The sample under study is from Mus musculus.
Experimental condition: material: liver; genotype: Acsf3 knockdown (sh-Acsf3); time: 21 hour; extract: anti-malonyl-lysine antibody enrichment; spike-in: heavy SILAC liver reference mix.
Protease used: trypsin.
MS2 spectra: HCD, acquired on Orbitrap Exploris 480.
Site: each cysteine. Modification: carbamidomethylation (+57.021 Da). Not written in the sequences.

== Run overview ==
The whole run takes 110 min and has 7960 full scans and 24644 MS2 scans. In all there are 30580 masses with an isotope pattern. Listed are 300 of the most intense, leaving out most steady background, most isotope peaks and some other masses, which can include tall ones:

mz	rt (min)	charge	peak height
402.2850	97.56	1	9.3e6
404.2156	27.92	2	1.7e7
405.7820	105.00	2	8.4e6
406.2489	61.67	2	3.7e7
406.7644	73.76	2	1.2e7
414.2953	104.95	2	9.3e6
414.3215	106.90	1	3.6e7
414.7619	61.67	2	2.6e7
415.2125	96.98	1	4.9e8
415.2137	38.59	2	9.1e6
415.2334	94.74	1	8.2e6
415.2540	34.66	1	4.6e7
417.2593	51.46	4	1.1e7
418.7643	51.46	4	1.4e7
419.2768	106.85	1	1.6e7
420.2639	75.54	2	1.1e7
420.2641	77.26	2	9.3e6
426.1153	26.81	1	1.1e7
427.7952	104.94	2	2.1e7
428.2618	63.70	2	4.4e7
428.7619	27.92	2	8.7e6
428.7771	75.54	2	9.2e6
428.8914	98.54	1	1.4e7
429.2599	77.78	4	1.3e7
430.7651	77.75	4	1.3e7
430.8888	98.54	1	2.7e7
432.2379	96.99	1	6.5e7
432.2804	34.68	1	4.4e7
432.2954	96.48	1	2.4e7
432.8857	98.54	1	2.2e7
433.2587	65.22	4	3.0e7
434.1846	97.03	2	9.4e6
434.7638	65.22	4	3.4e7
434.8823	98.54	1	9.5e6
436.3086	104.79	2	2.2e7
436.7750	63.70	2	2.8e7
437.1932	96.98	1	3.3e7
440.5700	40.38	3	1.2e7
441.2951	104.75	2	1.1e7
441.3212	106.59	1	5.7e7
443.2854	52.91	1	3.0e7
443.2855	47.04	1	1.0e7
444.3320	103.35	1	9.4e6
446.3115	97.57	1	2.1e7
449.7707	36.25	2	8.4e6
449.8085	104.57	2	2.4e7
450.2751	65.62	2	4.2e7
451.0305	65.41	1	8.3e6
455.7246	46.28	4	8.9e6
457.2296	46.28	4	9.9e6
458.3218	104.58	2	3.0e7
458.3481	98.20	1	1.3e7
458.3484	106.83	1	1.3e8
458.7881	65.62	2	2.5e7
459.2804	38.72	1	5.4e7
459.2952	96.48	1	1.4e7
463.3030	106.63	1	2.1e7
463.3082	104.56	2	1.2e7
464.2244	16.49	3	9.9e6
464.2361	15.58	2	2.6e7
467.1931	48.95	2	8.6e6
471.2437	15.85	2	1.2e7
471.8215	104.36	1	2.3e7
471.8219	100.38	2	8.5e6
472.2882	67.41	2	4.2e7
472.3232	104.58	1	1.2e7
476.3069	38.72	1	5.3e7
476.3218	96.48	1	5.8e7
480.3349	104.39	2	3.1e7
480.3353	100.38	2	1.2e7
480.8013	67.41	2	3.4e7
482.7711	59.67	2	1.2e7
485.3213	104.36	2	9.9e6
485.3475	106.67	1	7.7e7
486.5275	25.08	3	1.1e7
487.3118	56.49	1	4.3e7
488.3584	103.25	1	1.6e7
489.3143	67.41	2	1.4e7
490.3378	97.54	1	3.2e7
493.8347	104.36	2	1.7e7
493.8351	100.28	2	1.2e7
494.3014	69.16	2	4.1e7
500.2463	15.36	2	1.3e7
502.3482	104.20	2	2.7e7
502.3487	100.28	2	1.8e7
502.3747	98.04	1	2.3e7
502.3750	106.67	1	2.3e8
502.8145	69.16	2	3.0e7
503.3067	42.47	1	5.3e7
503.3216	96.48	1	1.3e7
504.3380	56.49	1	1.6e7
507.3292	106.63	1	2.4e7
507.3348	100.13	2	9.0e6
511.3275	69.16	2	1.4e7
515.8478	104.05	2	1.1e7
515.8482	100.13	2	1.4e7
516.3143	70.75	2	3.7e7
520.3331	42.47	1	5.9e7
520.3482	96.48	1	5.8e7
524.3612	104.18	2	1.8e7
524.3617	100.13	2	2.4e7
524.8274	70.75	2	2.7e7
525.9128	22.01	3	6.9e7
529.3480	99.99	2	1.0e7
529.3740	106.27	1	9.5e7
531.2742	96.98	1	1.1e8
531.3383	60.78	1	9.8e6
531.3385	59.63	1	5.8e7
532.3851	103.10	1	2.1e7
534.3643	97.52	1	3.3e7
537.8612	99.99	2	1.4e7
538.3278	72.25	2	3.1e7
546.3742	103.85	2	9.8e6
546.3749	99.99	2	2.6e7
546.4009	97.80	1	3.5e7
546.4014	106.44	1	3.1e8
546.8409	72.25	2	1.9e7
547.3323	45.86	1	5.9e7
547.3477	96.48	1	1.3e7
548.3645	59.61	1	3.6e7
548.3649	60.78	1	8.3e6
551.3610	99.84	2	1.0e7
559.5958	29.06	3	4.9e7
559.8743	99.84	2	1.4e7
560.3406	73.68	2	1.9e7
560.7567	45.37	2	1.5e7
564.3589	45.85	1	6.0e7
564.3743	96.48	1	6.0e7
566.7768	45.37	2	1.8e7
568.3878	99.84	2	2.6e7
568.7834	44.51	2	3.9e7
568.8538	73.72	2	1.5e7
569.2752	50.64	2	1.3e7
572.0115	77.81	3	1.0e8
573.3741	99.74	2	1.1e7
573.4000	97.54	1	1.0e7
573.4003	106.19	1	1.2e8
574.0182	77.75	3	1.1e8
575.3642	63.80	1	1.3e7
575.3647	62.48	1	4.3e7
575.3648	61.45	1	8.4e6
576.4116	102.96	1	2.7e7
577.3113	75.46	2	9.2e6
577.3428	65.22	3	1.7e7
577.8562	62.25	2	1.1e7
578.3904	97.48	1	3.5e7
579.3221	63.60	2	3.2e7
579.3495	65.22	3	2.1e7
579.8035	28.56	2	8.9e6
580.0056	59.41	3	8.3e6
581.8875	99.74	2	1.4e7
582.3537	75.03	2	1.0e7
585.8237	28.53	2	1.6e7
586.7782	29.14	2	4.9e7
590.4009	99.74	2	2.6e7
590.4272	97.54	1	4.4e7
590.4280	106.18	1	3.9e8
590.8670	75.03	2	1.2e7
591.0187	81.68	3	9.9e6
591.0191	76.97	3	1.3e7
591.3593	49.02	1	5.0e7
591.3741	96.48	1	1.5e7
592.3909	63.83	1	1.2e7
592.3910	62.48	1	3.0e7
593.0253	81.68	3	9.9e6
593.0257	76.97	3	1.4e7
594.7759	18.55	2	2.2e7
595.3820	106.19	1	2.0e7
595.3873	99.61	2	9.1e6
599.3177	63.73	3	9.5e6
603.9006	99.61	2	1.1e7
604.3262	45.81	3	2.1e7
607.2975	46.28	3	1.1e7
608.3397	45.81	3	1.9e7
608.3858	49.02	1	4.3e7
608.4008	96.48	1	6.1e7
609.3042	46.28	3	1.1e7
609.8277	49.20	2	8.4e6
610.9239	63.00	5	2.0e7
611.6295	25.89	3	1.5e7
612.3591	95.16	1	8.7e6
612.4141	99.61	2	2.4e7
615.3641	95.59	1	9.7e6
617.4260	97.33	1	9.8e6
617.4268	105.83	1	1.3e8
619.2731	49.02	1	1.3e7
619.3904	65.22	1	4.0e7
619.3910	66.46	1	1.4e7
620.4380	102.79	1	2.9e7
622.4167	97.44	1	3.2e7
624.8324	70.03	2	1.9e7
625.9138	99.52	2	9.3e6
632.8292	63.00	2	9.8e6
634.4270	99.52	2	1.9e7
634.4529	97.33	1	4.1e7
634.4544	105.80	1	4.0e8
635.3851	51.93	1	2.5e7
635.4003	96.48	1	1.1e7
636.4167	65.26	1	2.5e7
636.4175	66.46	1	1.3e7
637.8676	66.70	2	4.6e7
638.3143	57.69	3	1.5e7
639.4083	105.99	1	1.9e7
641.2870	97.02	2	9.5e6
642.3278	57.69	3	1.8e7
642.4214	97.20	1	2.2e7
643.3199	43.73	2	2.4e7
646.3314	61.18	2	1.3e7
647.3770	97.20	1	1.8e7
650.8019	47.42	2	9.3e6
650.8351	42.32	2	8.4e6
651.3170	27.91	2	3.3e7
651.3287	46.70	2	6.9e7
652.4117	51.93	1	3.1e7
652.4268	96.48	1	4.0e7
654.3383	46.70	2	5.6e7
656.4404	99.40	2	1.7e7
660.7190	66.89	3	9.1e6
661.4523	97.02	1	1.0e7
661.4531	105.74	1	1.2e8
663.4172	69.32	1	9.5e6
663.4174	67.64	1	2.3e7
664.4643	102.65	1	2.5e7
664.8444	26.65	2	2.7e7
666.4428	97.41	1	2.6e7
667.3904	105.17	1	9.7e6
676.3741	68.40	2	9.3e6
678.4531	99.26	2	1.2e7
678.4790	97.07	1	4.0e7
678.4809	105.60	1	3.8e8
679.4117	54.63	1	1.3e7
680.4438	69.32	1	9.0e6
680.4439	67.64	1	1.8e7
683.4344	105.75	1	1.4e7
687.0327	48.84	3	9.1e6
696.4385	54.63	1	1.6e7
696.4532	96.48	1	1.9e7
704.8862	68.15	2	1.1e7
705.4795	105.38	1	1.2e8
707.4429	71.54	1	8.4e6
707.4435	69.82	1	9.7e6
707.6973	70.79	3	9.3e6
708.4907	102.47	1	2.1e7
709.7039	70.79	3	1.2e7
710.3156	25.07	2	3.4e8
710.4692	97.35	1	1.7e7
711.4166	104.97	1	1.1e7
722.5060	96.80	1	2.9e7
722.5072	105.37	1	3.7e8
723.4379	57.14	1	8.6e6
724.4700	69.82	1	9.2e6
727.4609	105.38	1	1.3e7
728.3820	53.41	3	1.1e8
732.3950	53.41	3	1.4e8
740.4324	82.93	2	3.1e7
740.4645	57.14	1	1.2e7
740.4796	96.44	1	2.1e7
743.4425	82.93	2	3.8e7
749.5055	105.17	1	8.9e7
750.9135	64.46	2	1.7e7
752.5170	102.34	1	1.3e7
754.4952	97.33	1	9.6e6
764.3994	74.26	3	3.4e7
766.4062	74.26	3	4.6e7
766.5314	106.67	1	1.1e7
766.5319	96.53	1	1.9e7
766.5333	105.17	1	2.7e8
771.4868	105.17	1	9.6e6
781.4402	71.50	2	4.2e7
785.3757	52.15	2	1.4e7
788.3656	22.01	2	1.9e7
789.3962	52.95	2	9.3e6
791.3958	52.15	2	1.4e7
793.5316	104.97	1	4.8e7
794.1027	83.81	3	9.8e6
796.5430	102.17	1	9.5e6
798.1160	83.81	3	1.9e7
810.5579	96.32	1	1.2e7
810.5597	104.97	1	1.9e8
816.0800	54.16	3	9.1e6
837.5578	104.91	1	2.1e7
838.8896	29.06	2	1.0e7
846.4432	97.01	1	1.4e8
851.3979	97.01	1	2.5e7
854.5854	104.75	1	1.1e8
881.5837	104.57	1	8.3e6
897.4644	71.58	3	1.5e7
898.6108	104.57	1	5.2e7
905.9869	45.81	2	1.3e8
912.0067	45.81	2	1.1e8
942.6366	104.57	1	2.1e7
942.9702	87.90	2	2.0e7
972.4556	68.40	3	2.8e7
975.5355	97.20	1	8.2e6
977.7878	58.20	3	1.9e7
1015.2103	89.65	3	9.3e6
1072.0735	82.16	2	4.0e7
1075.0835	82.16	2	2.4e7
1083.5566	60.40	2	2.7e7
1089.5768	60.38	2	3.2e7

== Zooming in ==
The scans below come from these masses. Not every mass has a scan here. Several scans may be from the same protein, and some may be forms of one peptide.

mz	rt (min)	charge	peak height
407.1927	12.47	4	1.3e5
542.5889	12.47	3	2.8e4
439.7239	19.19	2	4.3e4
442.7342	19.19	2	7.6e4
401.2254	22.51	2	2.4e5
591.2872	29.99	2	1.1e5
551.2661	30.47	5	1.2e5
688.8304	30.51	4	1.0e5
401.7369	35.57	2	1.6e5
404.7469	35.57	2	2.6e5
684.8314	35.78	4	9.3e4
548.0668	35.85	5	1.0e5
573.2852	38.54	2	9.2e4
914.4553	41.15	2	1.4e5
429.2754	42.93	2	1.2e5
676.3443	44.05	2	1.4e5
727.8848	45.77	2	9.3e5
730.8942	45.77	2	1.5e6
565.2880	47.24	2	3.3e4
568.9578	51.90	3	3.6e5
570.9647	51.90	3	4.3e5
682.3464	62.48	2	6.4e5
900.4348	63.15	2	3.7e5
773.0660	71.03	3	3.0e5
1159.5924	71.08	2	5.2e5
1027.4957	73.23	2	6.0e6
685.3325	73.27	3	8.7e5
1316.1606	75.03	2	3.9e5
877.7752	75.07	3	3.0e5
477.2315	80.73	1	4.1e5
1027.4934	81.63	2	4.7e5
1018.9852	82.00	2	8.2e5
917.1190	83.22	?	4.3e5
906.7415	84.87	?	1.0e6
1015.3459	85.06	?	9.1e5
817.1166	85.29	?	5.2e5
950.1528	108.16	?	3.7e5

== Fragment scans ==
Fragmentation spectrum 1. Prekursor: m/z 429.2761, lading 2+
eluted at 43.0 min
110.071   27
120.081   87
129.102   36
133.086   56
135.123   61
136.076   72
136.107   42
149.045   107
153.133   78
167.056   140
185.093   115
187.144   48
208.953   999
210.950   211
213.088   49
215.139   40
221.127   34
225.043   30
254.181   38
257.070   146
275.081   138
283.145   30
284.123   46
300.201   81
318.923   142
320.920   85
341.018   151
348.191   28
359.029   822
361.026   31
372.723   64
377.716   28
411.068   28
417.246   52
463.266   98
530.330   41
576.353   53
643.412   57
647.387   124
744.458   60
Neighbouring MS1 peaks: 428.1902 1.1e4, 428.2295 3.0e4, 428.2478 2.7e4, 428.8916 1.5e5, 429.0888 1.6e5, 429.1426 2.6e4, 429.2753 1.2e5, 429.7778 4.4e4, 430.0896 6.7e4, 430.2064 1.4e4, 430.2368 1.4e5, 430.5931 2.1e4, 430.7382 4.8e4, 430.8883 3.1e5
Sequence: LTILYTK[+6.0201]
Estimated confidence: probable
Protein: NADH dehydrogenase [ubiquinone] 1 alpha subcomplex subunit 5 (Ndufa5, Q9CPP6)
Ion assignments: y1 = 153.133, immonium Y = 136.076, y1-H2O = 135.123, y6 = 744.458, y5 = 643.412, y3 = 417.246, a2 = 187.144, y1-NH3 = 136.107, y4 = 530.330, b2 = 215.139, y2 = 254.181

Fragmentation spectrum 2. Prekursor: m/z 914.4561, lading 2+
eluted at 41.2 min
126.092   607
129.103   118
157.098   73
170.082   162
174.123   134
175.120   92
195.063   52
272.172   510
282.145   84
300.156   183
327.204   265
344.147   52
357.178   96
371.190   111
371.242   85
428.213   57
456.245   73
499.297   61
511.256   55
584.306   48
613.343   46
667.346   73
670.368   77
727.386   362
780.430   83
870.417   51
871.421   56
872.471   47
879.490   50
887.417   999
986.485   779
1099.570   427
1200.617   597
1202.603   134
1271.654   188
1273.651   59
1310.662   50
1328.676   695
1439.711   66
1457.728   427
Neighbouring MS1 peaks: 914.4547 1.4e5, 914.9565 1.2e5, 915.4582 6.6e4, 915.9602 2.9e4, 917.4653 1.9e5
Sequence: GVK[+86.0004]EGATLVCGGNQVPR
Estimated confidence: probable
Protein: Cytosolic 10-formyltetrahydrofolate dehydrogenase (Aldh1l1, Q8R0Y6)
Ion assignments: y8 = 887.417, y9 = 986.485, y13 = 1328.676, y11 = 1200.617, y2 = 272.172, y10 = 1099.570, y14 = 1457.728, y7 = 727.386, y12 = 1271.654, a2 = 129.103, b3 = 371.190, y1 = 175.120, y3 = 371.242, y6 = 670.368, b2 = 157.098, y14-H2O = 1439.711, y4 = 499.297, internal K[+86.0004]E = 344.147, y13-H2O = 1310.662, y5 = 613.343

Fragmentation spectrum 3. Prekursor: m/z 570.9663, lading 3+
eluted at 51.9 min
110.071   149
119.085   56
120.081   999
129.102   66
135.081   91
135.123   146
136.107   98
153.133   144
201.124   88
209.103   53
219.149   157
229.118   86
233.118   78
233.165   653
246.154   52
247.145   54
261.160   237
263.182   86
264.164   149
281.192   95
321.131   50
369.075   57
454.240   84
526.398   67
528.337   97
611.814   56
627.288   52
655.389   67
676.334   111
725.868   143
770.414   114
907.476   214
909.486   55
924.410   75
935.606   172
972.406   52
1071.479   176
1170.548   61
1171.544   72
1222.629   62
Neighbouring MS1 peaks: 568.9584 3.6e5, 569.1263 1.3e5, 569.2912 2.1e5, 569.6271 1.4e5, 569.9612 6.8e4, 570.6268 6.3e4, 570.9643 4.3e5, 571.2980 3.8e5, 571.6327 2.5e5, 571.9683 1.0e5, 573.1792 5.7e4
Sequence: LFVEDSIHDQFVQK[+6.0201]
Estimated confidence: confident
Protein: Cytosolic 10-formyltetrahydrofolate dehydrogenase (Aldh1l1, Q8R0Y6)
Ion assignments: immonium F = 120.081, a2 = 233.165, b2 = 261.160, y7 = 907.476, internal FV-CO = 219.149, immonium H = 110.071, y1-H2O = 135.123, y1 = 153.133, y12²⁺ = 725.868, y6 = 770.414, y11²⁺ = 676.334, y1-NH3 = 136.107, y2 = 281.192, internal SI = 201.124, internal VE = 229.118, y2-H2O = 263.182, y7²⁺ = 454.240, y5 = 655.389, y10 = 1222.629, y10²⁺ = 611.814, internal FV = 247.145

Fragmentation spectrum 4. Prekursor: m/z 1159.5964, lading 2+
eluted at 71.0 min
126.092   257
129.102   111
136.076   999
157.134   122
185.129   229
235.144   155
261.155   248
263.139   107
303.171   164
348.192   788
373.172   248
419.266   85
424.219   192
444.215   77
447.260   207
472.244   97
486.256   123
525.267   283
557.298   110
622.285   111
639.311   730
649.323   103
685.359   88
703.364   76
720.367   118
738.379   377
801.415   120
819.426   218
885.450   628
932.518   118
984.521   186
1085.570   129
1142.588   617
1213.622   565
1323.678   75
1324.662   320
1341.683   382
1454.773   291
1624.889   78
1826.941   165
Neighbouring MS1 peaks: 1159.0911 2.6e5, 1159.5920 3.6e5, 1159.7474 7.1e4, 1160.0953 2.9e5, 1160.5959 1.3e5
Sequence: ALYVSDK[+86.0004]LQAGTVFVNTYNK with an M+1 precursor
Estimated confidence: probable
Protein: Cytosolic 10-formyltetrahydrofolate dehydrogenase (Aldh1l1, Q8R0Y6)
Ion assignments: immonium Y = 136.076, b3 = 348.192, y5 = 639.311, y7 = 885.450, y10 = 1142.588, y11 = 1213.622, y12 = 1341.683, y6 = 738.379, y12-NH3 = 1324.662, y13 = 1454.773, y4 = 525.267, y2 = 261.155, b2 = 185.129, b4 = 447.260, y3 = 424.219, y8 = 984.521, internal YV-CO = 235.144, y9 = 1085.570, a2 = 157.134, y6-H2O = 720.367, y1-H2O = 129.102, y5-NH3 = 622.285, internal YV = 263.139, b6 = 649.323, a4 = 419.266, y12-H2O = 1323.678

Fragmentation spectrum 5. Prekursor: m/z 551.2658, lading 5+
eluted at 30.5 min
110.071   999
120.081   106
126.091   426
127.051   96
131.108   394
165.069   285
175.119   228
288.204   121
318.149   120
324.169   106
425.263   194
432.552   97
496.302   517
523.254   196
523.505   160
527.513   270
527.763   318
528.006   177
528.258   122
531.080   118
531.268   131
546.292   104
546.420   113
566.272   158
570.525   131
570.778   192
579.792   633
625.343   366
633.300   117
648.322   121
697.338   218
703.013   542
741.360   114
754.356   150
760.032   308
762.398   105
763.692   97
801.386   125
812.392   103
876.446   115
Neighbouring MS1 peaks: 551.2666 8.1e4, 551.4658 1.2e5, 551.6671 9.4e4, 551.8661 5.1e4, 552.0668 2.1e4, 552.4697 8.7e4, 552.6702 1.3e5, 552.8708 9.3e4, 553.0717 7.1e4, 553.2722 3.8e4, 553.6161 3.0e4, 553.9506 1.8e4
Sequence: M[+15.9949]K[+86.0004]IGNPLDRDTNHGPQNHEAHLR
Estimated confidence: confident
Protein: Cytosolic 10-formyltetrahydrofolate dehydrogenase (Aldh1l1, Q8R0Y6)
Ion assignments: immonium H = 110.071, y10²⁺ = 579.792, y18³⁺ = 703.013, y4 = 496.302, y5 = 625.343, y20³⁺ = 760.032, y1 = 175.119, y3 = 425.263, y11²⁺ = 648.322, y2 = 288.204, y7 = 876.446, y6 = 762.398, y11³⁺ = 432.552

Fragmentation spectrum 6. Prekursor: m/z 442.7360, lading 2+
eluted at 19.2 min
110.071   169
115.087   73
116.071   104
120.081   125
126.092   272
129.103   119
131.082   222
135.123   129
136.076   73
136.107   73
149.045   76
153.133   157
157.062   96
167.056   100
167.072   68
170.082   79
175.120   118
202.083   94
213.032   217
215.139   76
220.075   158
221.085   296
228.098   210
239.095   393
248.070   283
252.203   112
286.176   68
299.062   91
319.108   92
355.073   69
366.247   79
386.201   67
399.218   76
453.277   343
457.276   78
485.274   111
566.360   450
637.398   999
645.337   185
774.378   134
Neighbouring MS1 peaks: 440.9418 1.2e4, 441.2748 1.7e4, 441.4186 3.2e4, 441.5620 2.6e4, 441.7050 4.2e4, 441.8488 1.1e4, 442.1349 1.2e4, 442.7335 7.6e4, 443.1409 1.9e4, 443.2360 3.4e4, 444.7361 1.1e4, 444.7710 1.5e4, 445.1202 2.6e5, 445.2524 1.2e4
Sequence: SCALSNVK[+6.0201]
Estimated confidence: confident
Protein: Cytosolic 10-formyltetrahydrofolate dehydrogenase (Aldh1l1, Q8R0Y6)
Ion assignments: y6 = 637.398, y5 = 566.360, y4 = 453.277, b2 = 248.070, a2 = 220.075, y1 = 153.133, y1-H2O = 135.123, y2 = 252.203, internal SN = 202.083, b3 = 319.108, y3 = 366.247, y7²⁺ = 399.218, y1-NH3 = 136.107

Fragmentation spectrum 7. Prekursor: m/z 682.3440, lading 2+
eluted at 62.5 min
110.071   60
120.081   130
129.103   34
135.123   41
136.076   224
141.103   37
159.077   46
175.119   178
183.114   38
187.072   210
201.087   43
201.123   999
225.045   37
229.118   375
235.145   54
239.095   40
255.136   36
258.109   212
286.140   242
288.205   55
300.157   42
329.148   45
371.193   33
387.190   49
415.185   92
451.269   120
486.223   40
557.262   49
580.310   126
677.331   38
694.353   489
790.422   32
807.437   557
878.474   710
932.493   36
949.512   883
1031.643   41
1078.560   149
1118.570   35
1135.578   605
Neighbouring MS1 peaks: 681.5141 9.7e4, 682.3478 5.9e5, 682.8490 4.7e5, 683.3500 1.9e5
Sequence: DLGEAALNEYLR
Estimated confidence: confident
Protein: Cytosolic 10-formyltetrahydrofolate dehydrogenase (Aldh1l1, Q8R0Y6)
Ion assignments: a2 = 201.123, y8 = 949.512, y7 = 878.474, y10 = 1135.578, y6 = 807.437, y5 = 694.353, b2 = 229.118, b3 = 286.140, immonium Y = 136.076, internal GEA = 258.109, internal GE = 187.072, y1 = 175.119, y9 = 1078.560, y4 = 580.310, y3 = 451.269, b4 = 415.185, y2 = 288.205, a4 = 387.190, b6 = 557.262, internal GE-CO = 159.077, internal GEAA = 329.148, internal EA = 201.087, internal LGE = 300.157, b5 = 486.223, y5-NH3 = 677.331, y8-NH3 = 932.493, internal LGEA = 371.193

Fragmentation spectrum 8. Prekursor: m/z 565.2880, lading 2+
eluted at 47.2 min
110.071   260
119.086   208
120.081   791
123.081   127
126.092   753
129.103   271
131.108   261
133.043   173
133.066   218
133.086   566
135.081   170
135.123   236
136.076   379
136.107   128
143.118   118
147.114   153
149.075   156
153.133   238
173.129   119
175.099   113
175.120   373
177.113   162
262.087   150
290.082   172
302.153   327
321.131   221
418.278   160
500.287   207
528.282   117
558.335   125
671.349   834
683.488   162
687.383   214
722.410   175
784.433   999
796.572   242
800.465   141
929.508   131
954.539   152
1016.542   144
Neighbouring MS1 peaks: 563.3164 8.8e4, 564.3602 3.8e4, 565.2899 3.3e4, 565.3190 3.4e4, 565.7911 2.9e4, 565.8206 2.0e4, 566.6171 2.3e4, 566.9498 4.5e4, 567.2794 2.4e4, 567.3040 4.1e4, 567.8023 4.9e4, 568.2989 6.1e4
Sequence: MK[+86.0004]IGNPLDR
Estimated confidence: confident
Protein: Cytosolic 10-formyltetrahydrofolate dehydrogenase (Aldh1l1, Q8R0Y6)
Ion assignments: y7 = 784.433, y6 = 671.349, y1 = 175.120, y4 = 500.287

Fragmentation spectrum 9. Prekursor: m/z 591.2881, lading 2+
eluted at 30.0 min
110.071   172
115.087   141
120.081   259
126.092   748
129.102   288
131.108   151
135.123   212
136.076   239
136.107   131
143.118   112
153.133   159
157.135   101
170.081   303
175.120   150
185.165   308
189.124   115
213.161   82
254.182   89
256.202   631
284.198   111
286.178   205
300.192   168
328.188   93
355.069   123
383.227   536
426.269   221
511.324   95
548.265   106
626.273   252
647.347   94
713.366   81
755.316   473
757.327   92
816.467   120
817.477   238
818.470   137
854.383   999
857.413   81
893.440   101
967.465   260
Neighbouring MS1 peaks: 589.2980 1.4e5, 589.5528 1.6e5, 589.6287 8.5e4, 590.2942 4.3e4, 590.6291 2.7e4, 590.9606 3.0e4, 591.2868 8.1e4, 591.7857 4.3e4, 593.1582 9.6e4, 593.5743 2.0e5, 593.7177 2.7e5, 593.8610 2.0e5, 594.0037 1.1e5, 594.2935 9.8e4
Sequence: K[+86.0004]LVEYCQR
Estimated confidence: likely
Protein: Cytosolic 10-formyltetrahydrofolate dehydrogenase (Aldh1l1, Q8R0Y6), if the peptide is right
Ion assignments: y6 = 854.383, y5 = 755.316, y7 = 967.465, y4 = 626.273, immonium Y = 136.076, a2 = 300.192, y1 = 175.120, b2 = 328.188

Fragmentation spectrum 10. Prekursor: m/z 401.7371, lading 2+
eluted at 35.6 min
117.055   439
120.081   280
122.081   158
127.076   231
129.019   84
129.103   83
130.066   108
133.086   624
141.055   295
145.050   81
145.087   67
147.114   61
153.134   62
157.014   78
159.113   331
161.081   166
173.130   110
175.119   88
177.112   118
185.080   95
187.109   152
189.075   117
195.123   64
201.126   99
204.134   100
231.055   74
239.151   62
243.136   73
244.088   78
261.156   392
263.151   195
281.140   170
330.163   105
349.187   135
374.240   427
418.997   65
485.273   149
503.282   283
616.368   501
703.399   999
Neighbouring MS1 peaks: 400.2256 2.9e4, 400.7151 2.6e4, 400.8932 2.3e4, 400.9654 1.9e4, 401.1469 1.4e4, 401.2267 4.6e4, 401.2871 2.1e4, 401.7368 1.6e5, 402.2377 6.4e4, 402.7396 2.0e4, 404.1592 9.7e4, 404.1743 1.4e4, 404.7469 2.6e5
Sequence: VSLELGGK
Estimated confidence: confident
Protein: Cytosolic 10-formyltetrahydrofolate dehydrogenase (Aldh1l1, Q8R0Y6) (or a close relative)
Ion assignments: y7 = 703.399, y6 = 616.368, y4 = 374.240, y3 = 261.156, a2 = 159.113, y5 = 503.282, b2 = 187.109, y5-H2O = 485.273, internal SL-CO = 173.130, y2 = 204.134, internal SL = 201.126, y1-H2O = 129.103, internal LE = 243.136, y1 = 147.114

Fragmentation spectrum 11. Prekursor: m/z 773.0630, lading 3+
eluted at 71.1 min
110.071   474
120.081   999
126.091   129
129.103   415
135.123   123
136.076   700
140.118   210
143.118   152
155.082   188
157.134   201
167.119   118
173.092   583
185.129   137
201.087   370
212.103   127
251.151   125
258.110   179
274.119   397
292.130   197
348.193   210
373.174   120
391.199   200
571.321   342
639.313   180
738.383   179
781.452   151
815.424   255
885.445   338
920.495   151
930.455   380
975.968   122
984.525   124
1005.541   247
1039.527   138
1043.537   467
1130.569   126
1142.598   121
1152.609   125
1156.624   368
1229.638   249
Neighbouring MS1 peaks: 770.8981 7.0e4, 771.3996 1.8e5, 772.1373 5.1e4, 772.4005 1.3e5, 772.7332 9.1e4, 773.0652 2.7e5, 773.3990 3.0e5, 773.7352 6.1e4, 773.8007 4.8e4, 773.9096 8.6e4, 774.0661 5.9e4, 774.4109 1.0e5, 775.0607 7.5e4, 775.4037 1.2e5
Sequence: ALYVSDK[+86.0004]LQAGTVFVNTYNK
Estimated confidence: probable
Protein: Cytosolic 10-formyltetrahydrofolate dehydrogenase (Aldh1l1, Q8R0Y6)
Ion assignments: immonium F = 120.081, immonium Y = 136.076, y1-H2O = 129.103, y7 = 885.445, b3 = 348.193, a2 = 157.134, y5 = 639.313, y6 = 738.383, b2 = 185.129, y8 = 984.525, y10 = 1142.598, b2-H2O = 167.119

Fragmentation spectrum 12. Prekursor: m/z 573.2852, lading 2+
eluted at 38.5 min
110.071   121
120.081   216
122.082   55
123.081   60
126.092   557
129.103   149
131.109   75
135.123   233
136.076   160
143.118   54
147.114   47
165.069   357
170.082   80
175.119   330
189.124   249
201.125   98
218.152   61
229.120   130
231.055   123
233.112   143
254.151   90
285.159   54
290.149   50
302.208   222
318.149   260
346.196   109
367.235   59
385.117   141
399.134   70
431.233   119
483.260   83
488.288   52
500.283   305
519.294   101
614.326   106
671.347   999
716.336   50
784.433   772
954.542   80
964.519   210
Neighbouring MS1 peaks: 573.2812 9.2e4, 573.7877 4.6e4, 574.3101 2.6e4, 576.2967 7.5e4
Relative to scan 8, this peptide measures about 15.99 Da heavier. Recurring here: scan 8's y1, y4, y6 and y7.
Sequence: M[+15.9949]K[+86.0004]IGNPLDR
Estimated confidence: confident
Protein: Cytosolic 10-formyltetrahydrofolate dehydrogenase (Aldh1l1, Q8R0Y6)
Ion assignments: y6 = 671.347, y7 = 784.433, y1 = 175.119, y4 = 500.283, y5 = 614.326, y4-NH3 = 483.260, y2 = 290.149

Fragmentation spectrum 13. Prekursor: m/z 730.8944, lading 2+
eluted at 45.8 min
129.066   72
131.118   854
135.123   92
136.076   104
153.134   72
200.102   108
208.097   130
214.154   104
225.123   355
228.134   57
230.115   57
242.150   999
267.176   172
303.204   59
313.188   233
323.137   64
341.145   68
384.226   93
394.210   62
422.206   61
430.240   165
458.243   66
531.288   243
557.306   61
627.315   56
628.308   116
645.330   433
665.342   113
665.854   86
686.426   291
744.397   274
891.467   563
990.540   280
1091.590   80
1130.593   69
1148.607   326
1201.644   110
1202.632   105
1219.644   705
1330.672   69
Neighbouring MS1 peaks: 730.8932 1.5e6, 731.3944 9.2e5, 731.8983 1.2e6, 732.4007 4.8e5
Sequence: LQAGTVFVNTYNK[+6.0201]
Estimated confidence: confident
Protein: Cytosolic 10-formyltetrahydrofolate dehydrogenase (Aldh1l1, Q8R0Y6)
Ion assignments: b2 = 242.150, y11 = 1219.644, y7 = 891.467, y5 = 645.330, b2-NH3 = 225.123, y10 = 1148.607, y8 = 990.540, y6 = 744.397, y4 = 531.288, b3 = 313.188, y2 = 267.176, y3 = 430.240, y5-NH3 = 628.308, y11-H2O = 1201.644, internal QA = 200.102, immonium Y = 136.076, a2 = 214.154, y1-H2O = 135.123, y9 = 1091.590, y1 = 153.134, internal AG = 129.066, y12-NH3 = 1330.672, y10-H2O = 1130.593, internal AGT = 230.115, y5-H2O = 627.315

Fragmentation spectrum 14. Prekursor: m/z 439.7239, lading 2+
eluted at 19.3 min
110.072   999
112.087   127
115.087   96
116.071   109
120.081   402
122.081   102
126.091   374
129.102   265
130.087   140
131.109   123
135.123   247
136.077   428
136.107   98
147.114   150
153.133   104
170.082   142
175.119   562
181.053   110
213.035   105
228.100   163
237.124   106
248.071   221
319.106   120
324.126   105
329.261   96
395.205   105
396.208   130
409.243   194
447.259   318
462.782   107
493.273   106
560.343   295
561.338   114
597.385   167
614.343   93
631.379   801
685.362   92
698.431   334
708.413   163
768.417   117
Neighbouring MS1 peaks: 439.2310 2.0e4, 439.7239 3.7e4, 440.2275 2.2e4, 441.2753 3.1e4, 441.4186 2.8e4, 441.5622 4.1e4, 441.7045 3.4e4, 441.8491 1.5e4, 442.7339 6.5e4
Compared with scan 6, the neutral mass is about 6.02 Da lighter. The peaks in common include that scan's b2 and b3. Moved by the same mass, divided by the ion's charge: scan 6's y1 to 147.114, y4 to 447.259, y5 to 560.343, y6 to 631.379, y7²⁺ to 396.208.
Sequence: SCALSNVK
Estimated confidence: confident
Protein: Cytosolic 10-formyltetrahydrofolate dehydrogenase (Aldh1l1, Q8R0Y6)
Ion assignments: y6 = 631.379, y4 = 447.259, y5 = 560.343, y1-H2O = 129.102, b2 = 248.071, y1 = 147.114, y1-NH3 = 130.087, y7²⁺ = 396.208, b3 = 319.106

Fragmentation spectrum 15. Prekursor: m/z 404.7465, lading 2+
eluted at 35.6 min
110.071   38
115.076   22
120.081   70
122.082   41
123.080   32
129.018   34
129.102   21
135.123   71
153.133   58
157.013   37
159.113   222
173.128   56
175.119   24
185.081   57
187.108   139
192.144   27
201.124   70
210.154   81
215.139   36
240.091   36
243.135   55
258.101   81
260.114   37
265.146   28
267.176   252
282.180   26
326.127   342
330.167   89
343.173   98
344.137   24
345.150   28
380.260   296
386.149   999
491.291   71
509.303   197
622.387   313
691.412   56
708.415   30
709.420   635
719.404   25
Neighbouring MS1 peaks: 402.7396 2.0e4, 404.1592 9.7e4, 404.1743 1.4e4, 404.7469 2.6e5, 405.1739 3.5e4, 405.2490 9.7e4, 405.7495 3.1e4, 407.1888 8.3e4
Relative to scan 10, this peptide measures about 6.02 Da heavier. The peaks in common include scan 10's b2. Moved by the same mass: scan 10's y1 to 153.133, y2 to 210.154, y3 to 267.176, y4 to 380.260, y5 to 509.303.
Sequence: VSLELGGK[+6.0201]
Estimated confidence: confident
Protein: Cytosolic 10-formyltetrahydrofolate dehydrogenase (Aldh1l1, Q8R0Y6) (or a close relative)
Ion assignments: y7 = 709.420, y6 = 622.387, y4 = 380.260, y3 = 267.176, a2 = 159.113, y5 = 509.303, b2 = 187.108, internal SLE = 330.167, y2 = 210.154, y1-H2O = 135.123, y5-H2O = 491.291, internal SL = 201.124, y1 = 153.133, internal SL-CO = 173.128, y7-H2O = 691.412, internal LE = 243.135, internal LE-CO = 215.139, y2-H2O = 192.144, b3-H2O = 282.180

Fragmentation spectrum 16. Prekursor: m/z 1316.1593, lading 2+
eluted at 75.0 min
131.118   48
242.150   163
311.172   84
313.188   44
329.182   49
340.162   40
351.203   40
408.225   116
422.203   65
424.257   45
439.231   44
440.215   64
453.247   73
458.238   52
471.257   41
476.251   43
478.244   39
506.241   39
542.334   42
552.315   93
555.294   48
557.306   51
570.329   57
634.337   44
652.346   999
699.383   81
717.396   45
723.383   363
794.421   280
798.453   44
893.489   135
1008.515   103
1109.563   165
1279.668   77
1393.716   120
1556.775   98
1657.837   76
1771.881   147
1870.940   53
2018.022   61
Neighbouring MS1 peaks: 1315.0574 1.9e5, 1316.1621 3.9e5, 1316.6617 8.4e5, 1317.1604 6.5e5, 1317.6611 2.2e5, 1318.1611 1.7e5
Sequence: LQAGTVFVNTYNK[+86.0004]TDVAAPFGGFK
Estimated confidence: confident
Protein: Cytosolic 10-formyltetrahydrofolate dehydrogenase (Aldh1l1, Q8R0Y6)
Ion assignments: y6 = 652.346, y7 = 723.383, y8 = 794.421, y11 = 1109.563, b2 = 242.150, y9 = 893.489, y4 = 408.225, y10 = 1008.515, b6-H2O = 552.315, b7-H2O = 699.383, b5-H2O = 453.247, b6 = 570.329, internal AGTV = 329.182, y5 = 555.294, b7 = 717.396, b3 = 313.188, b8-H2O = 798.453, a6 = 542.334, b5 = 471.257, y3 = 351.203, internal PFGGF = 506.241

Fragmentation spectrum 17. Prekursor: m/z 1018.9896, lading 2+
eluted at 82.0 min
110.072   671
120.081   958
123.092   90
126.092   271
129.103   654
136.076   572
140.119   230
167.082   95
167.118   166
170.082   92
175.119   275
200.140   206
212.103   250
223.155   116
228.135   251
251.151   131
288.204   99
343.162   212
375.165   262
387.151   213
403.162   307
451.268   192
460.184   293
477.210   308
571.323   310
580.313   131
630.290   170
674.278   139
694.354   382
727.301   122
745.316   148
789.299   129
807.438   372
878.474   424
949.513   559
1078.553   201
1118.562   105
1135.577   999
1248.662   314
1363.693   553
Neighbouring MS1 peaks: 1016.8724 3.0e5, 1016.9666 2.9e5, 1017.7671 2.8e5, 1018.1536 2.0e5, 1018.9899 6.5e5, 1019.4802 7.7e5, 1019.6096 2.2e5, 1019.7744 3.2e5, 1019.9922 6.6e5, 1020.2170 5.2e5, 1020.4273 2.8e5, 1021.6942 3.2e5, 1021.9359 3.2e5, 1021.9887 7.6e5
Compared with scan 7, the neutral mass is about 673.29 Da heavier. Recurring here: that scan's y3, y4, y5, y6, y7, y8, y9 and y10.
Sequence: [-17.0265]-QSGFGK[+86.0004]DLGEAALNEYLR
Estimated confidence: probable
Protein: Cytosolic 10-formyltetrahydrofolate dehydrogenase (Aldh1l1, Q8R0Y6)
Ion assignments: y10 = 1135.577, immonium F = 120.081, immonium Y = 136.076, y8 = 949.513, y12 = 1363.693, y7 = 878.474, y5 = 694.354, y6 = 807.438, y11 = 1248.662, b4 = 403.162, b5 = 460.184, y1 = 175.119, a4 = 375.165, internal LN = 228.135, internal GK[+86.0004]D = 387.151, internal LN-CO = 200.140, y9 = 1078.553, y3 = 451.268, b6 = 674.278, y4 = 580.313, b7 = 789.299, y2 = 288.204

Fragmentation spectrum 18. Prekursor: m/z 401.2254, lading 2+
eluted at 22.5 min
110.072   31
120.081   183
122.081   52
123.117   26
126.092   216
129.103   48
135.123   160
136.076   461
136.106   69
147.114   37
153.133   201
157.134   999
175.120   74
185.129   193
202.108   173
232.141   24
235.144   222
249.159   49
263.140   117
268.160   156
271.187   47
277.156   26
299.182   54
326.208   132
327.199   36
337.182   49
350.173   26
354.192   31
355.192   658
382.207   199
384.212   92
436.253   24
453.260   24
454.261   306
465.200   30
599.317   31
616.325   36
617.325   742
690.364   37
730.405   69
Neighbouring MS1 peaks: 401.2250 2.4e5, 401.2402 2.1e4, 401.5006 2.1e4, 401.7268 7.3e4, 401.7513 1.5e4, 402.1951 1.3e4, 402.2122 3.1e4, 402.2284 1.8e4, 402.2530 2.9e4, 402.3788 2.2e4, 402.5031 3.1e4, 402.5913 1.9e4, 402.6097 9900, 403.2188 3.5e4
Sequence: ALYVSDK[+6.0201]
Estimated confidence: confident
Protein: Cytosolic 10-formyltetrahydrofolate dehydrogenase (Aldh1l1, Q8R0Y6)
Ion assignments: a2 = 157.134, y5 = 617.325, y3 = 355.192, immonium Y = 136.076, y4 = 454.261, internal YV-CO = 235.144, y1 = 153.133, b2 = 185.129, y1-H2O = 135.123, y2 = 268.160, internal YV = 263.140, y6 = 730.405, y1-NH3 = 136.106, internal LY-CO = 249.159, y3-H2O = 337.182, y5-H2O = 599.317, internal YVSD = 465.200, internal YVS = 350.173, internal LY = 277.156, y4-H2O = 436.253

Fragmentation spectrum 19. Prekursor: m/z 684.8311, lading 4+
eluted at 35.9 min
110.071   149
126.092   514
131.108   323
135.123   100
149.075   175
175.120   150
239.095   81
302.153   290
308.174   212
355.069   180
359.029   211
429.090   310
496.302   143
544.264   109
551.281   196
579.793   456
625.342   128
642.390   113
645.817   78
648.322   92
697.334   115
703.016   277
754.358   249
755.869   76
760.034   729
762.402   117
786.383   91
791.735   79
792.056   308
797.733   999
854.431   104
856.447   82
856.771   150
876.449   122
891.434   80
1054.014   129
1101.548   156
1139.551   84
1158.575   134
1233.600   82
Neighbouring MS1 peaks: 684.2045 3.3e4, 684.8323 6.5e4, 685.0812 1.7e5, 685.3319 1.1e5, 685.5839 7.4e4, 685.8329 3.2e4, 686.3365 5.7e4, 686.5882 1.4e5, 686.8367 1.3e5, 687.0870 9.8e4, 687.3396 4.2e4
Compared with scan 5, this peptide measures about 16.00 Da lighter. Recurring here: scan 5's y4, y5, y6, y7, y10²⁺, y11²⁺, y18³⁺ and y20³⁺.
Sequence: MK[+86.0004]IGNPLDRDTNHGPQNHEAHLR
Estimated confidence: confident
Protein: Cytosolic 10-formyltetrahydrofolate dehydrogenase (Aldh1l1, Q8R0Y6)
Ion assignments: y21³⁺ = 797.733, y20³⁺ = 760.034, y10²⁺ = 579.793, y18³⁺ = 703.016, y9²⁺ = 551.281, y9 = 1101.548, y1 = 175.120, immonium H = 110.071, y4 = 496.302, y10 = 1158.575, y18²⁺ = 1054.014, y5 = 625.342, y7 = 876.449, y6 = 762.402, y11²⁺ = 648.322, y20²⁺ = 1139.551, y15²⁺ = 891.434, y13²⁺ = 755.869

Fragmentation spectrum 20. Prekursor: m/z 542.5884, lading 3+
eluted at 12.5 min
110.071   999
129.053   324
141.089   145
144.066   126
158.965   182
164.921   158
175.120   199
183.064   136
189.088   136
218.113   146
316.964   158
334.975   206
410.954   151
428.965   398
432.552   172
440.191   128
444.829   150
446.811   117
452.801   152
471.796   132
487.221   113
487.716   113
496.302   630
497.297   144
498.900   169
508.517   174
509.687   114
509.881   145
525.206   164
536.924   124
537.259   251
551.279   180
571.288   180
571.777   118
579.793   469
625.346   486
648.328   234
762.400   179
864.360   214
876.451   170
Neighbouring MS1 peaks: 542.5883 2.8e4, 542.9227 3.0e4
Against scan 19, this peptide measures about 1110.55 Da lighter. Shared peaks include that scan's y1, y4, y5, y6, y7, y9²⁺, y10²⁺ and y11²⁺.
Sequence: DTNHGPQNHEAHLR
Estimated confidence: confident
Protein: Cytosolic 10-formyltetrahydrofolate dehydrogenase (Aldh1l1, Q8R0Y6)
Ion assignments: immonium H = 110.071, y4 = 496.302, y5 = 625.346, y10²⁺ = 579.793, y11²⁺ = 648.328, b8 = 864.360, y1 = 175.120, y9²⁺ = 551.279, y10-NH3²⁺ = 571.288, y6 = 762.400, y11³⁺ = 432.552, y7 = 876.451, b5 = 525.206, a2 = 189.088, p-NH3³⁺ = 536.924

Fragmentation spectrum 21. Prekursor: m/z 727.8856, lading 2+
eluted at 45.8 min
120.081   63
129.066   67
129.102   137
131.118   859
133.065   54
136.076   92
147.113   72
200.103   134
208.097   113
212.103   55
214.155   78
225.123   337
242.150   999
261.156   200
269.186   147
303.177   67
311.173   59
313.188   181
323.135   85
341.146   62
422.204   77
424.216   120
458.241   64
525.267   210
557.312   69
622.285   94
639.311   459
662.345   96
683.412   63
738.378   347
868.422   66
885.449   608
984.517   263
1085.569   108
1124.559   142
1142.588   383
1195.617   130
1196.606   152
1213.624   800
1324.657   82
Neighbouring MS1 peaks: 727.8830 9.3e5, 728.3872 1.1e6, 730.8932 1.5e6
Relative to scan 13, this peptide measures about 6.02 Da lighter. Recurring here: scan 13's b2 and b3. Moved by the same mass: that scan's y1 to 147.113, y2 to 261.156, y3 to 424.216, y4 to 525.267, y5 to 639.311.
Sequence: LQAGTVFVNTYNK
Estimated confidence: confident
Protein: Cytosolic 10-formyltetrahydrofolate dehydrogenase (Aldh1l1, Q8R0Y6)
Ion assignments: b2 = 242.150, y11 = 1213.624, y7 = 885.449, y5 = 639.311, y10 = 1142.588, y6 = 738.378, b2-NH3 = 225.123, y8 = 984.517, y4 = 525.267, y2 = 261.156, b3 = 313.188, y11-NH3 = 1196.606, y1-H2O = 129.102, internal QA = 200.103, y11-H2O = 1195.617, y3 = 424.216, y9 = 1085.569, y12-H2O²⁺ = 662.345, y5-NH3 = 622.285, immonium Y = 136.076, y12-NH3 = 1324.657, a2 = 214.155, y1 = 147.113, internal AG = 129.066, y7-NH3 = 868.422, immonium F = 120.081

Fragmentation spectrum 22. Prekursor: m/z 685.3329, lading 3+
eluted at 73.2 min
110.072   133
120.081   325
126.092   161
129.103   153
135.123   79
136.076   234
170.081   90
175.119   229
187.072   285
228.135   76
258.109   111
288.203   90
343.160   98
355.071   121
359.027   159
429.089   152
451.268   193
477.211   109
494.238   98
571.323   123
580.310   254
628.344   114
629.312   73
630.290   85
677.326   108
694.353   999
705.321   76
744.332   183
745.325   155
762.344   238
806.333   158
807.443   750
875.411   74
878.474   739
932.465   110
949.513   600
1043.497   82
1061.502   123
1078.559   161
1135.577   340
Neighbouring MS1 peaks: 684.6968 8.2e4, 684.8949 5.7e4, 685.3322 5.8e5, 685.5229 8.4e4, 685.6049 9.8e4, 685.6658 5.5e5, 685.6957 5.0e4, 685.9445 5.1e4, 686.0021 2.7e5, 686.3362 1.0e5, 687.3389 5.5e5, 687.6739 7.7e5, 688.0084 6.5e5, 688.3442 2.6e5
Relative to scan 17, this peptide measures about 17.01 Da heavier. The peaks in common include that scan's y3, y4, y5, y6, y7, y8, y9 and y10.
Sequence: QSGFGK[+86.0004]DLGEAALNEYLR
Estimated confidence: confident
Protein: Cytosolic 10-formyltetrahydrofolate dehydrogenase (Aldh1l1, Q8R0Y6)
Ion assignments: y5 = 694.353, y6 = 807.443, y7 = 878.474, y8 = 949.513, y10 = 1135.577, immonium F = 120.081, internal GE = 187.072, y4 = 580.310, immonium Y = 136.076, y1 = 175.119, y3 = 451.268, y9 = 1078.559, b7 = 806.333, internal GEA = 258.109, b5 = 477.211, y5-NH3 = 677.326, y2 = 288.203, internal LN = 228.135

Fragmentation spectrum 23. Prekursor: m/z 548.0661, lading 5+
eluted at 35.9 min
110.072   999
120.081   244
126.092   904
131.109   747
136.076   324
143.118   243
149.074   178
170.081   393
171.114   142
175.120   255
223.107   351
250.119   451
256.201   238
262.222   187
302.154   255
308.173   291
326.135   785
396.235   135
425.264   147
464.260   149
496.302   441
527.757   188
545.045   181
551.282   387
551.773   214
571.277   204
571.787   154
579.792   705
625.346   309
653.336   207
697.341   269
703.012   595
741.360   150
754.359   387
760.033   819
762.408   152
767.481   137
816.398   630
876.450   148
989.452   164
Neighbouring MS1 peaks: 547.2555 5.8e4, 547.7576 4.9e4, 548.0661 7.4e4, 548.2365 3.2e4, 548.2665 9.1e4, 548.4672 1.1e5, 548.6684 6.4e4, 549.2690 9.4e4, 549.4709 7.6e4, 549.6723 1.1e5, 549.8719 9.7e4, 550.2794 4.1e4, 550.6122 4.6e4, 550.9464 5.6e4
Same neutral mass as scan 19, in a different charge state and at about the same time. Shared peaks include scan 19's y4, y5, y6, y7, y9²⁺, y10²⁺, y18³⁺ and y20³⁺.
Sequence: MK[+86.0004]IGNPLDRDTNHGPQNHEAHLR
Estimated confidence: probable
Protein: Cytosolic 10-formyltetrahydrofolate dehydrogenase (Aldh1l1, Q8R0Y6)
Ion assignments: immonium H = 110.072, y20³⁺ = 760.033, y10²⁺ = 579.792, y18³⁺ = 703.012, b4-NH3²⁺ = 250.119, y4 = 496.302, y9²⁺ = 551.282, y5 = 625.346, y1 = 175.120, internal IG-CO = 143.118, y10-NH3²⁺ = 571.277, y6 = 762.408, y7 = 876.450, y3 = 425.264, internal IG = 171.114

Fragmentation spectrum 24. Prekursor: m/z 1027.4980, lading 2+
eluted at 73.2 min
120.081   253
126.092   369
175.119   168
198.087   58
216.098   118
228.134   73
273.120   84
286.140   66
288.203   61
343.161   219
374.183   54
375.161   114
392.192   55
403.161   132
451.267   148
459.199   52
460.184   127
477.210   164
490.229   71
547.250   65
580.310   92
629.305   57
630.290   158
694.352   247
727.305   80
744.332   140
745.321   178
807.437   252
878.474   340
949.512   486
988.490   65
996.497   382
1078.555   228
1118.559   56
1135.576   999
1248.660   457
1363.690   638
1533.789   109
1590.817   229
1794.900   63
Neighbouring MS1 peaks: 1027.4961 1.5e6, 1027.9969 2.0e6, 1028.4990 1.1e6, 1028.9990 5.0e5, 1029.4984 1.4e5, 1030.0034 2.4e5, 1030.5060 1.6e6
Same neutral mass as scan 22, at another charge and at about the same time. Shared peaks include scan 22's y3, y4, y5, y6, y7, y8, y9 and y10.
Sequence: QSGFGK[+86.0004]DLGEAALNEYLR
Estimated confidence: confident
Protein: Cytosolic 10-formyltetrahydrofolate dehydrogenase (Aldh1l1, Q8R0Y6)
Ion assignments: y10 = 1135.576, y12 = 1363.690, y8 = 949.512, y11 = 1248.660, y7 = 878.474, immonium F = 120.081, y6 = 807.437, y5 = 694.352, y9 = 1078.555, y1 = 175.119, b5 = 477.210, y3 = 451.267, b4-NH3 = 403.161, b5-NH3 = 460.184, b2 = 216.098, y4 = 580.310, b3 = 273.120, internal LN = 228.134, internal DLG = 286.140, y2 = 288.203, b2-H2O = 198.087, y10-NH3 = 1118.559, b5-H2O = 459.199

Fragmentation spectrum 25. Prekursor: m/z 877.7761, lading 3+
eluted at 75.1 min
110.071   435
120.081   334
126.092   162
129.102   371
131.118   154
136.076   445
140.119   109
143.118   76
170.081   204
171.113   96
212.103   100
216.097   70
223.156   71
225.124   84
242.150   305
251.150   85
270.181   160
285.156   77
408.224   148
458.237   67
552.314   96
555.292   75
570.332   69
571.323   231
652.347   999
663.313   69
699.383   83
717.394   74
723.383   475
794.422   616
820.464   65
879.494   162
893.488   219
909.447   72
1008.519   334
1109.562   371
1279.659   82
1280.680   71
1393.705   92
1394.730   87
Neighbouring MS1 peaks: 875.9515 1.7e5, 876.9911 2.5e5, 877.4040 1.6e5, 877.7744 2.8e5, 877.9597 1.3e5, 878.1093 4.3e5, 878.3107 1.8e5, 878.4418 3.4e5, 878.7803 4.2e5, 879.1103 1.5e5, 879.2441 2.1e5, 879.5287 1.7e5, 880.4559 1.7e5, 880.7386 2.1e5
The same neutral mass as scan 16, in a different charge state and at about the same time. Recurring here: that scan's y4, y5, y6, y7, y8, y9, y10 and y11.
Sequence: LQAGTVFVNTYNK[+86.0004]TDVAAPFGGFK
Estimated confidence: probable
Protein: Cytosolic 10-formyltetrahydrofolate dehydrogenase (Aldh1l1, Q8R0Y6)
Ion assignments: y6 = 652.347, y8 = 794.422, y7 = 723.383, immonium Y = 136.076, y11 = 1109.562, y1-H2O = 129.102, y10 = 1008.519, immonium F = 120.081, b2 = 242.150, y9 = 893.488, y4 = 408.224, b6-H2O = 552.314, internal VA = 171.113, b2-NH3 = 225.124, b7-H2O = 699.383, internal VA-CO = 143.118, y5 = 555.292, b7 = 717.394, internal NT = 216.097, b6 = 570.332

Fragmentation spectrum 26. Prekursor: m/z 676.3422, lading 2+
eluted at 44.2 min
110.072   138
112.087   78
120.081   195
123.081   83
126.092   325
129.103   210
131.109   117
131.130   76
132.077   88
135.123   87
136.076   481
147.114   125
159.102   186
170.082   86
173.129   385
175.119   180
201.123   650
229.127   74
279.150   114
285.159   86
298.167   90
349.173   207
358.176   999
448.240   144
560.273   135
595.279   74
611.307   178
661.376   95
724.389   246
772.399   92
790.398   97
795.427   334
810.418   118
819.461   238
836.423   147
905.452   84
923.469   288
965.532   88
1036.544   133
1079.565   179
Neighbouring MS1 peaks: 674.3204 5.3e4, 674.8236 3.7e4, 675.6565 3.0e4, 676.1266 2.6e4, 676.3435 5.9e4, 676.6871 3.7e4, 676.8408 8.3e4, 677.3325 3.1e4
Sequence: DINK[+86.0004]ALYVSDK
Estimated confidence: confident
Protein: Cytosolic 10-formyltetrahydrofolate dehydrogenase (Aldh1l1, Q8R0Y6)
Ion assignments: a2 = 201.123, immonium Y = 136.076, y7 = 795.427, y6 = 724.389, y1-H2O = 129.103, y3 = 349.173, y5 = 611.307, y4 = 448.240, y1 = 147.114

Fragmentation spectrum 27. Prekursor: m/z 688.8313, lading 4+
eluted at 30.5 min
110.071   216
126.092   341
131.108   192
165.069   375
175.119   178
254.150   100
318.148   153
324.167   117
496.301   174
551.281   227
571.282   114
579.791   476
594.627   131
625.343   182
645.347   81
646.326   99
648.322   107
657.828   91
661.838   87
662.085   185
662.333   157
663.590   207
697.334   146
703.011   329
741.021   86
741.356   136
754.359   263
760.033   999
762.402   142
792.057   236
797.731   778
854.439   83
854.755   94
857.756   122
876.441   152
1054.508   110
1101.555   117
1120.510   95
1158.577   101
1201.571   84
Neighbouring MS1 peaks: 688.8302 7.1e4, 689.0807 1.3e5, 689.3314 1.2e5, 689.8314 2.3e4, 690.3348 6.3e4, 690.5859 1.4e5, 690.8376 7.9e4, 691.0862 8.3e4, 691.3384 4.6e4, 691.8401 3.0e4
The same neutral mass as scan 5, in a different charge state and at about the same time. Shared peaks include scan 5's y4, y5, y6, y7, y10²⁺, y11²⁺, y18³⁺ and y20³⁺.
Sequence: M[+15.9949]K[+86.0004]IGNPLDRDTNHGPQNHEAHLR
Estimated confidence: confident
Protein: Cytosolic 10-formyltetrahydrofolate dehydrogenase (Aldh1l1, Q8R0Y6)
Ion assignments: y20³⁺ = 760.033, y21³⁺ = 797.731, y10²⁺ = 579.791, y18³⁺ = 703.011, y9²⁺ = 551.281, immonium H = 110.071, y5 = 625.343, y1 = 175.119, y4 = 496.301, y7 = 876.441, y6 = 762.402, y19³⁺ M+1 = 741.356, y15³⁺ = 594.627, y9 = 1101.555, y10-NH3²⁺ = 571.282, y11²⁺ = 648.322, y10 = 1158.577, y19³⁺ = 741.021

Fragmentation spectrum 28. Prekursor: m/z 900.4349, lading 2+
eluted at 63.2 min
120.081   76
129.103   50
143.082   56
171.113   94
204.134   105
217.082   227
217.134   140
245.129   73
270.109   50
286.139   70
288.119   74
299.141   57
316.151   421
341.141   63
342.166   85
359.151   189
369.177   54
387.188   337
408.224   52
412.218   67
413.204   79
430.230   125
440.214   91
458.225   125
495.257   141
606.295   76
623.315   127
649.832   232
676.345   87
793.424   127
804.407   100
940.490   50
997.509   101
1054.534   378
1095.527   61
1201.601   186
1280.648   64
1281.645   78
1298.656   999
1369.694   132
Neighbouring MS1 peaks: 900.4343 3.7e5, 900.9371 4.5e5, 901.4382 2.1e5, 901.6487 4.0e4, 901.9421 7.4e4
Sequence: TDVAAPFGGFK[+86.0004]QSGFGK
Estimated confidence: confident
Protein: Cytosolic 10-formyltetrahydrofolate dehydrogenase (Aldh1l1, Q8R0Y6)
Ion assignments: b3 = 316.151, b4 = 387.188, b2 = 217.082, y5 = 495.257, y6 = 623.315, a5 = 430.230, b5 = 458.225, y2 = 204.134, b5-H2O = 440.214, y6-NH3 = 606.295, immonium F = 120.081, internal DVA = 286.139, b4-H2O = 369.177, y4 = 408.224, y1-H2O = 129.103

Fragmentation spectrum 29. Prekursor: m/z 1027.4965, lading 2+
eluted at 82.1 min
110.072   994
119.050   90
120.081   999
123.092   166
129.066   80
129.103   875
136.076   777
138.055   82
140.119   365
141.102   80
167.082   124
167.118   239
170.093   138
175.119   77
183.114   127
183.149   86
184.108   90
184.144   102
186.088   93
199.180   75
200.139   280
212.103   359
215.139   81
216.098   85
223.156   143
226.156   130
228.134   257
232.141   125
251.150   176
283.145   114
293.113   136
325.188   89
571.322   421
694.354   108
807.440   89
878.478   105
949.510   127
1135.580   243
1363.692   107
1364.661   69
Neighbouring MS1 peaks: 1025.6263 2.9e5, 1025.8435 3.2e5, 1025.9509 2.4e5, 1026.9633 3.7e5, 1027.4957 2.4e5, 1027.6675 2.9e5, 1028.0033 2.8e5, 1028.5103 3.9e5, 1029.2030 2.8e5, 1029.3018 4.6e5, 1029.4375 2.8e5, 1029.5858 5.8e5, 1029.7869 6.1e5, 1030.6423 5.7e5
Same neutral mass as scan 22, in a different charge state, but 9 min later. The peaks in common include that scan's y1, y5, y6, y7, y8 and y10.
Sequence: QSGFGK[+86.0004]DLGEAALNEYLR
Estimated confidence: probable
Protein: Cytosolic 10-formyltetrahydrofolate dehydrogenase (Aldh1l1, Q8R0Y6)
Ion assignments: immonium F = 120.081, immonium Y = 136.076, y10 = 1135.580, y8 = 949.510, y5 = 694.354, y12 = 1363.692, y7 = 878.478, y6 = 807.440, b2 = 216.098, y1 = 175.119

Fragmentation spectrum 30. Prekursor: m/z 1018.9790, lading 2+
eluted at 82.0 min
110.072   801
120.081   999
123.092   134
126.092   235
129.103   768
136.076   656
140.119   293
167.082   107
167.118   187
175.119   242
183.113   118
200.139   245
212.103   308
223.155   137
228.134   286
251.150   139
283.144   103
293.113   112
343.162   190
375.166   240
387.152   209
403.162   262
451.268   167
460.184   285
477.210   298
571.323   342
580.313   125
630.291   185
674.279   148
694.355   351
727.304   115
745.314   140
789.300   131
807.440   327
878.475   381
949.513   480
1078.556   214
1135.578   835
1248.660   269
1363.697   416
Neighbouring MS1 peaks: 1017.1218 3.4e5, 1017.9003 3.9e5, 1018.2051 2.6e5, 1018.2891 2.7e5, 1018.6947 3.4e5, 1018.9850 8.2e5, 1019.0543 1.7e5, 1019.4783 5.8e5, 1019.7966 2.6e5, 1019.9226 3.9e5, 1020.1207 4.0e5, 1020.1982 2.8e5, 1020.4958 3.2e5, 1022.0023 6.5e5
Same precursor as scan 17 and at about the same time. Recurring here: that scan's y5, y6, y7, y8, y9, y10, y11 and y12.
Sequence: [-17.0265]-QSGFGK[+86.0004]DLGEAALNEYLR
Estimated confidence: confident
Protein: Cytosolic 10-formyltetrahydrofolate dehydrogenase (Aldh1l1, Q8R0Y6)
Ion assignments: immonium F = 120.081, y10 = 1135.578, immonium Y = 136.076, y8 = 949.513, y12 = 1363.697, y7 = 878.475, y5 = 694.355, y6 = 807.440, internal LN = 228.134, b5 = 460.184, y11 = 1248.660, b4 = 403.162, internal LN-CO = 200.139, y1 = 175.119, a4 = 375.166, y9 = 1078.556, internal GK[+86.0004]D = 387.152, y3 = 451.268, b6 = 674.279, b7 = 789.300, y4 = 580.313, internal EY = 293.113

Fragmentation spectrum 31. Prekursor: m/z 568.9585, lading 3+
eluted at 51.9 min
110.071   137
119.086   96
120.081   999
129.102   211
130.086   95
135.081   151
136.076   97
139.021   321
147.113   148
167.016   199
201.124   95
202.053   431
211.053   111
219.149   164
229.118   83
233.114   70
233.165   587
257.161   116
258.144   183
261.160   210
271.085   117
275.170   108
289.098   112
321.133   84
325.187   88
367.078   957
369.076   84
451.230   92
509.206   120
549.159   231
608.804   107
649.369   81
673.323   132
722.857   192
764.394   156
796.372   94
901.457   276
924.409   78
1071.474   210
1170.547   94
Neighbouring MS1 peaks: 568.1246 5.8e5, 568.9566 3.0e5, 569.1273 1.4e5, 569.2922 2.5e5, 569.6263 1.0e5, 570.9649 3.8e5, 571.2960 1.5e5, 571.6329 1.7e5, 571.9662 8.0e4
Relative to scan 3, this peptide measures about 6.02 Da lighter. The peaks in common include that scan's b2. Moved by the same mass: that scan's y1 to 147.113, y2 to 275.170, y5 to 649.369, y6 to 764.394, y7 to 901.457.
Sequence: LFVEDSIHDQFVQK
Estimated confidence: confident
Protein: Cytosolic 10-formyltetrahydrofolate dehydrogenase (Aldh1l1, Q8R0Y6)
Ion assignments: immonium F = 120.081, a2 = 233.165, y7 = 901.457, y1-H2O = 129.102, b2 = 261.160, y12²⁺ = 722.857, y2-NH3 = 258.144, y6 = 764.394, y1 = 147.113, immonium H = 110.071, y11²⁺ = 673.323, y2-H2O = 257.161, y2 = 275.170, y10²⁺ = 608.804, internal SI = 201.124, y1-NH3 = 130.086, y7²⁺ = 451.230, y5²⁺ = 325.187, internal VE = 229.118, y5 = 649.369

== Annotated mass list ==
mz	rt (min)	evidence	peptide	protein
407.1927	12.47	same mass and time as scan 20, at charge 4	DTNHGPQNHEAHLR	Aldh1l1
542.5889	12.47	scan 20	DTNHGPQNHEAHLR	Aldh1l1
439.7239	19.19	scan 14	SCALSNVK	Aldh1l1
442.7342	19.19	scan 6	SCALSNVK[+6.0201]	Aldh1l1
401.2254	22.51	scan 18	ALYVSDK[+6.0201]	Aldh1l1
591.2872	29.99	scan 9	K[+86.0004]LVEYCQR (uncertain)	Aldh1l1, if the peptide is right
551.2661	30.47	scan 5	M[+15.9949]K[+86.0004]IGNPLDRDTNHGPQNHEAHLR	Aldh1l1
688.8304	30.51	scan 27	M[+15.9949]K[+86.0004]IGNPLDRDTNHGPQNHEAHLR	Aldh1l1
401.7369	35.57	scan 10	VSLELGGK	Aldh1l1 (or a close relative)
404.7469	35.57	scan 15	VSLELGGK[+6.0201]	Aldh1l1 (or a close relative)
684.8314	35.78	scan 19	MK[+86.0004]IGNPLDRDTNHGPQNHEAHLR	Aldh1l1
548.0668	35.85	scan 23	MK[+86.0004]IGNPLDRDTNHGPQNHEAHLR	Aldh1l1
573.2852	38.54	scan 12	M[+15.9949]K[+86.0004]IGNPLDR	Aldh1l1
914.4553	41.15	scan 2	GVK[+86.0004]EGATLVCGGNQVPR	Aldh1l1
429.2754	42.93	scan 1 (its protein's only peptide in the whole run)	LTILYTK[+6.0201]	Ndufa5 (rests on one peptide)
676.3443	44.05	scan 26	DINK[+86.0004]ALYVSDK	Aldh1l1
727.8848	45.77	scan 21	LQAGTVFVNTYNK	Aldh1l1
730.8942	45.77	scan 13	LQAGTVFVNTYNK[+6.0201]	Aldh1l1
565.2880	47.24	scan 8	MK[+86.0004]IGNPLDR	Aldh1l1
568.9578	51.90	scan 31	LFVEDSIHDQFVQK	Aldh1l1
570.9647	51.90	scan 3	LFVEDSIHDQFVQK[+6.0201]	Aldh1l1
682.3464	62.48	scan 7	DLGEAALNEYLR	Aldh1l1
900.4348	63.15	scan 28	TDVAAPFGGFK[+86.0004]QSGFGK	Aldh1l1
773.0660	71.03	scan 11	ALYVSDK[+86.0004]LQAGTVFVNTYNK	Aldh1l1
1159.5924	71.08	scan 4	ALYVSDK[+86.0004]LQAGTVFVNTYNK with an M+1 precursor	Aldh1l1
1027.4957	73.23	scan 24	QSGFGK[+86.0004]DLGEAALNEYLR	Aldh1l1
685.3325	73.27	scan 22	QSGFGK[+86.0004]DLGEAALNEYLR	Aldh1l1
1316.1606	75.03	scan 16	LQAGTVFVNTYNK[+86.0004]TDVAAPFGGFK	Aldh1l1
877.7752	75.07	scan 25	LQAGTVFVNTYNK[+86.0004]TDVAAPFGGFK	Aldh1l1
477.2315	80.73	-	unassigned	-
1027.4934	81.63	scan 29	QSGFGK[+86.0004]DLGEAALNEYLR	Aldh1l1
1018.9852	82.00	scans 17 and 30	[-17.0265]-QSGFGK[+86.0004]DLGEAALNEYLR	Aldh1l1
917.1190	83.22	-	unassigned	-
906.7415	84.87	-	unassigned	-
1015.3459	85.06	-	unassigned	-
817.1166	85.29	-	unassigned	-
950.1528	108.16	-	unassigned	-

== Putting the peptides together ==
- Scans 2, 3, 4, 5, 6, 7, 8, 10, 11, 12, 13, 14, 15, 16, 17, 18, 19, 20, 21, 22, 23, 24, 25, 26, 27, 28, 29, 30 and 31: 15 peptides of Cytosolic 10-formyltetrahydrofolate dehydrogenase (Aldh1l1, Q8R0Y6). These scans cover residues 661-668, 670-677, 713-726, 734-756, 765-781 and 842-894 of its 902 residues. 1 of the peptides could also come from a close relative. Scan 9 may belong here too.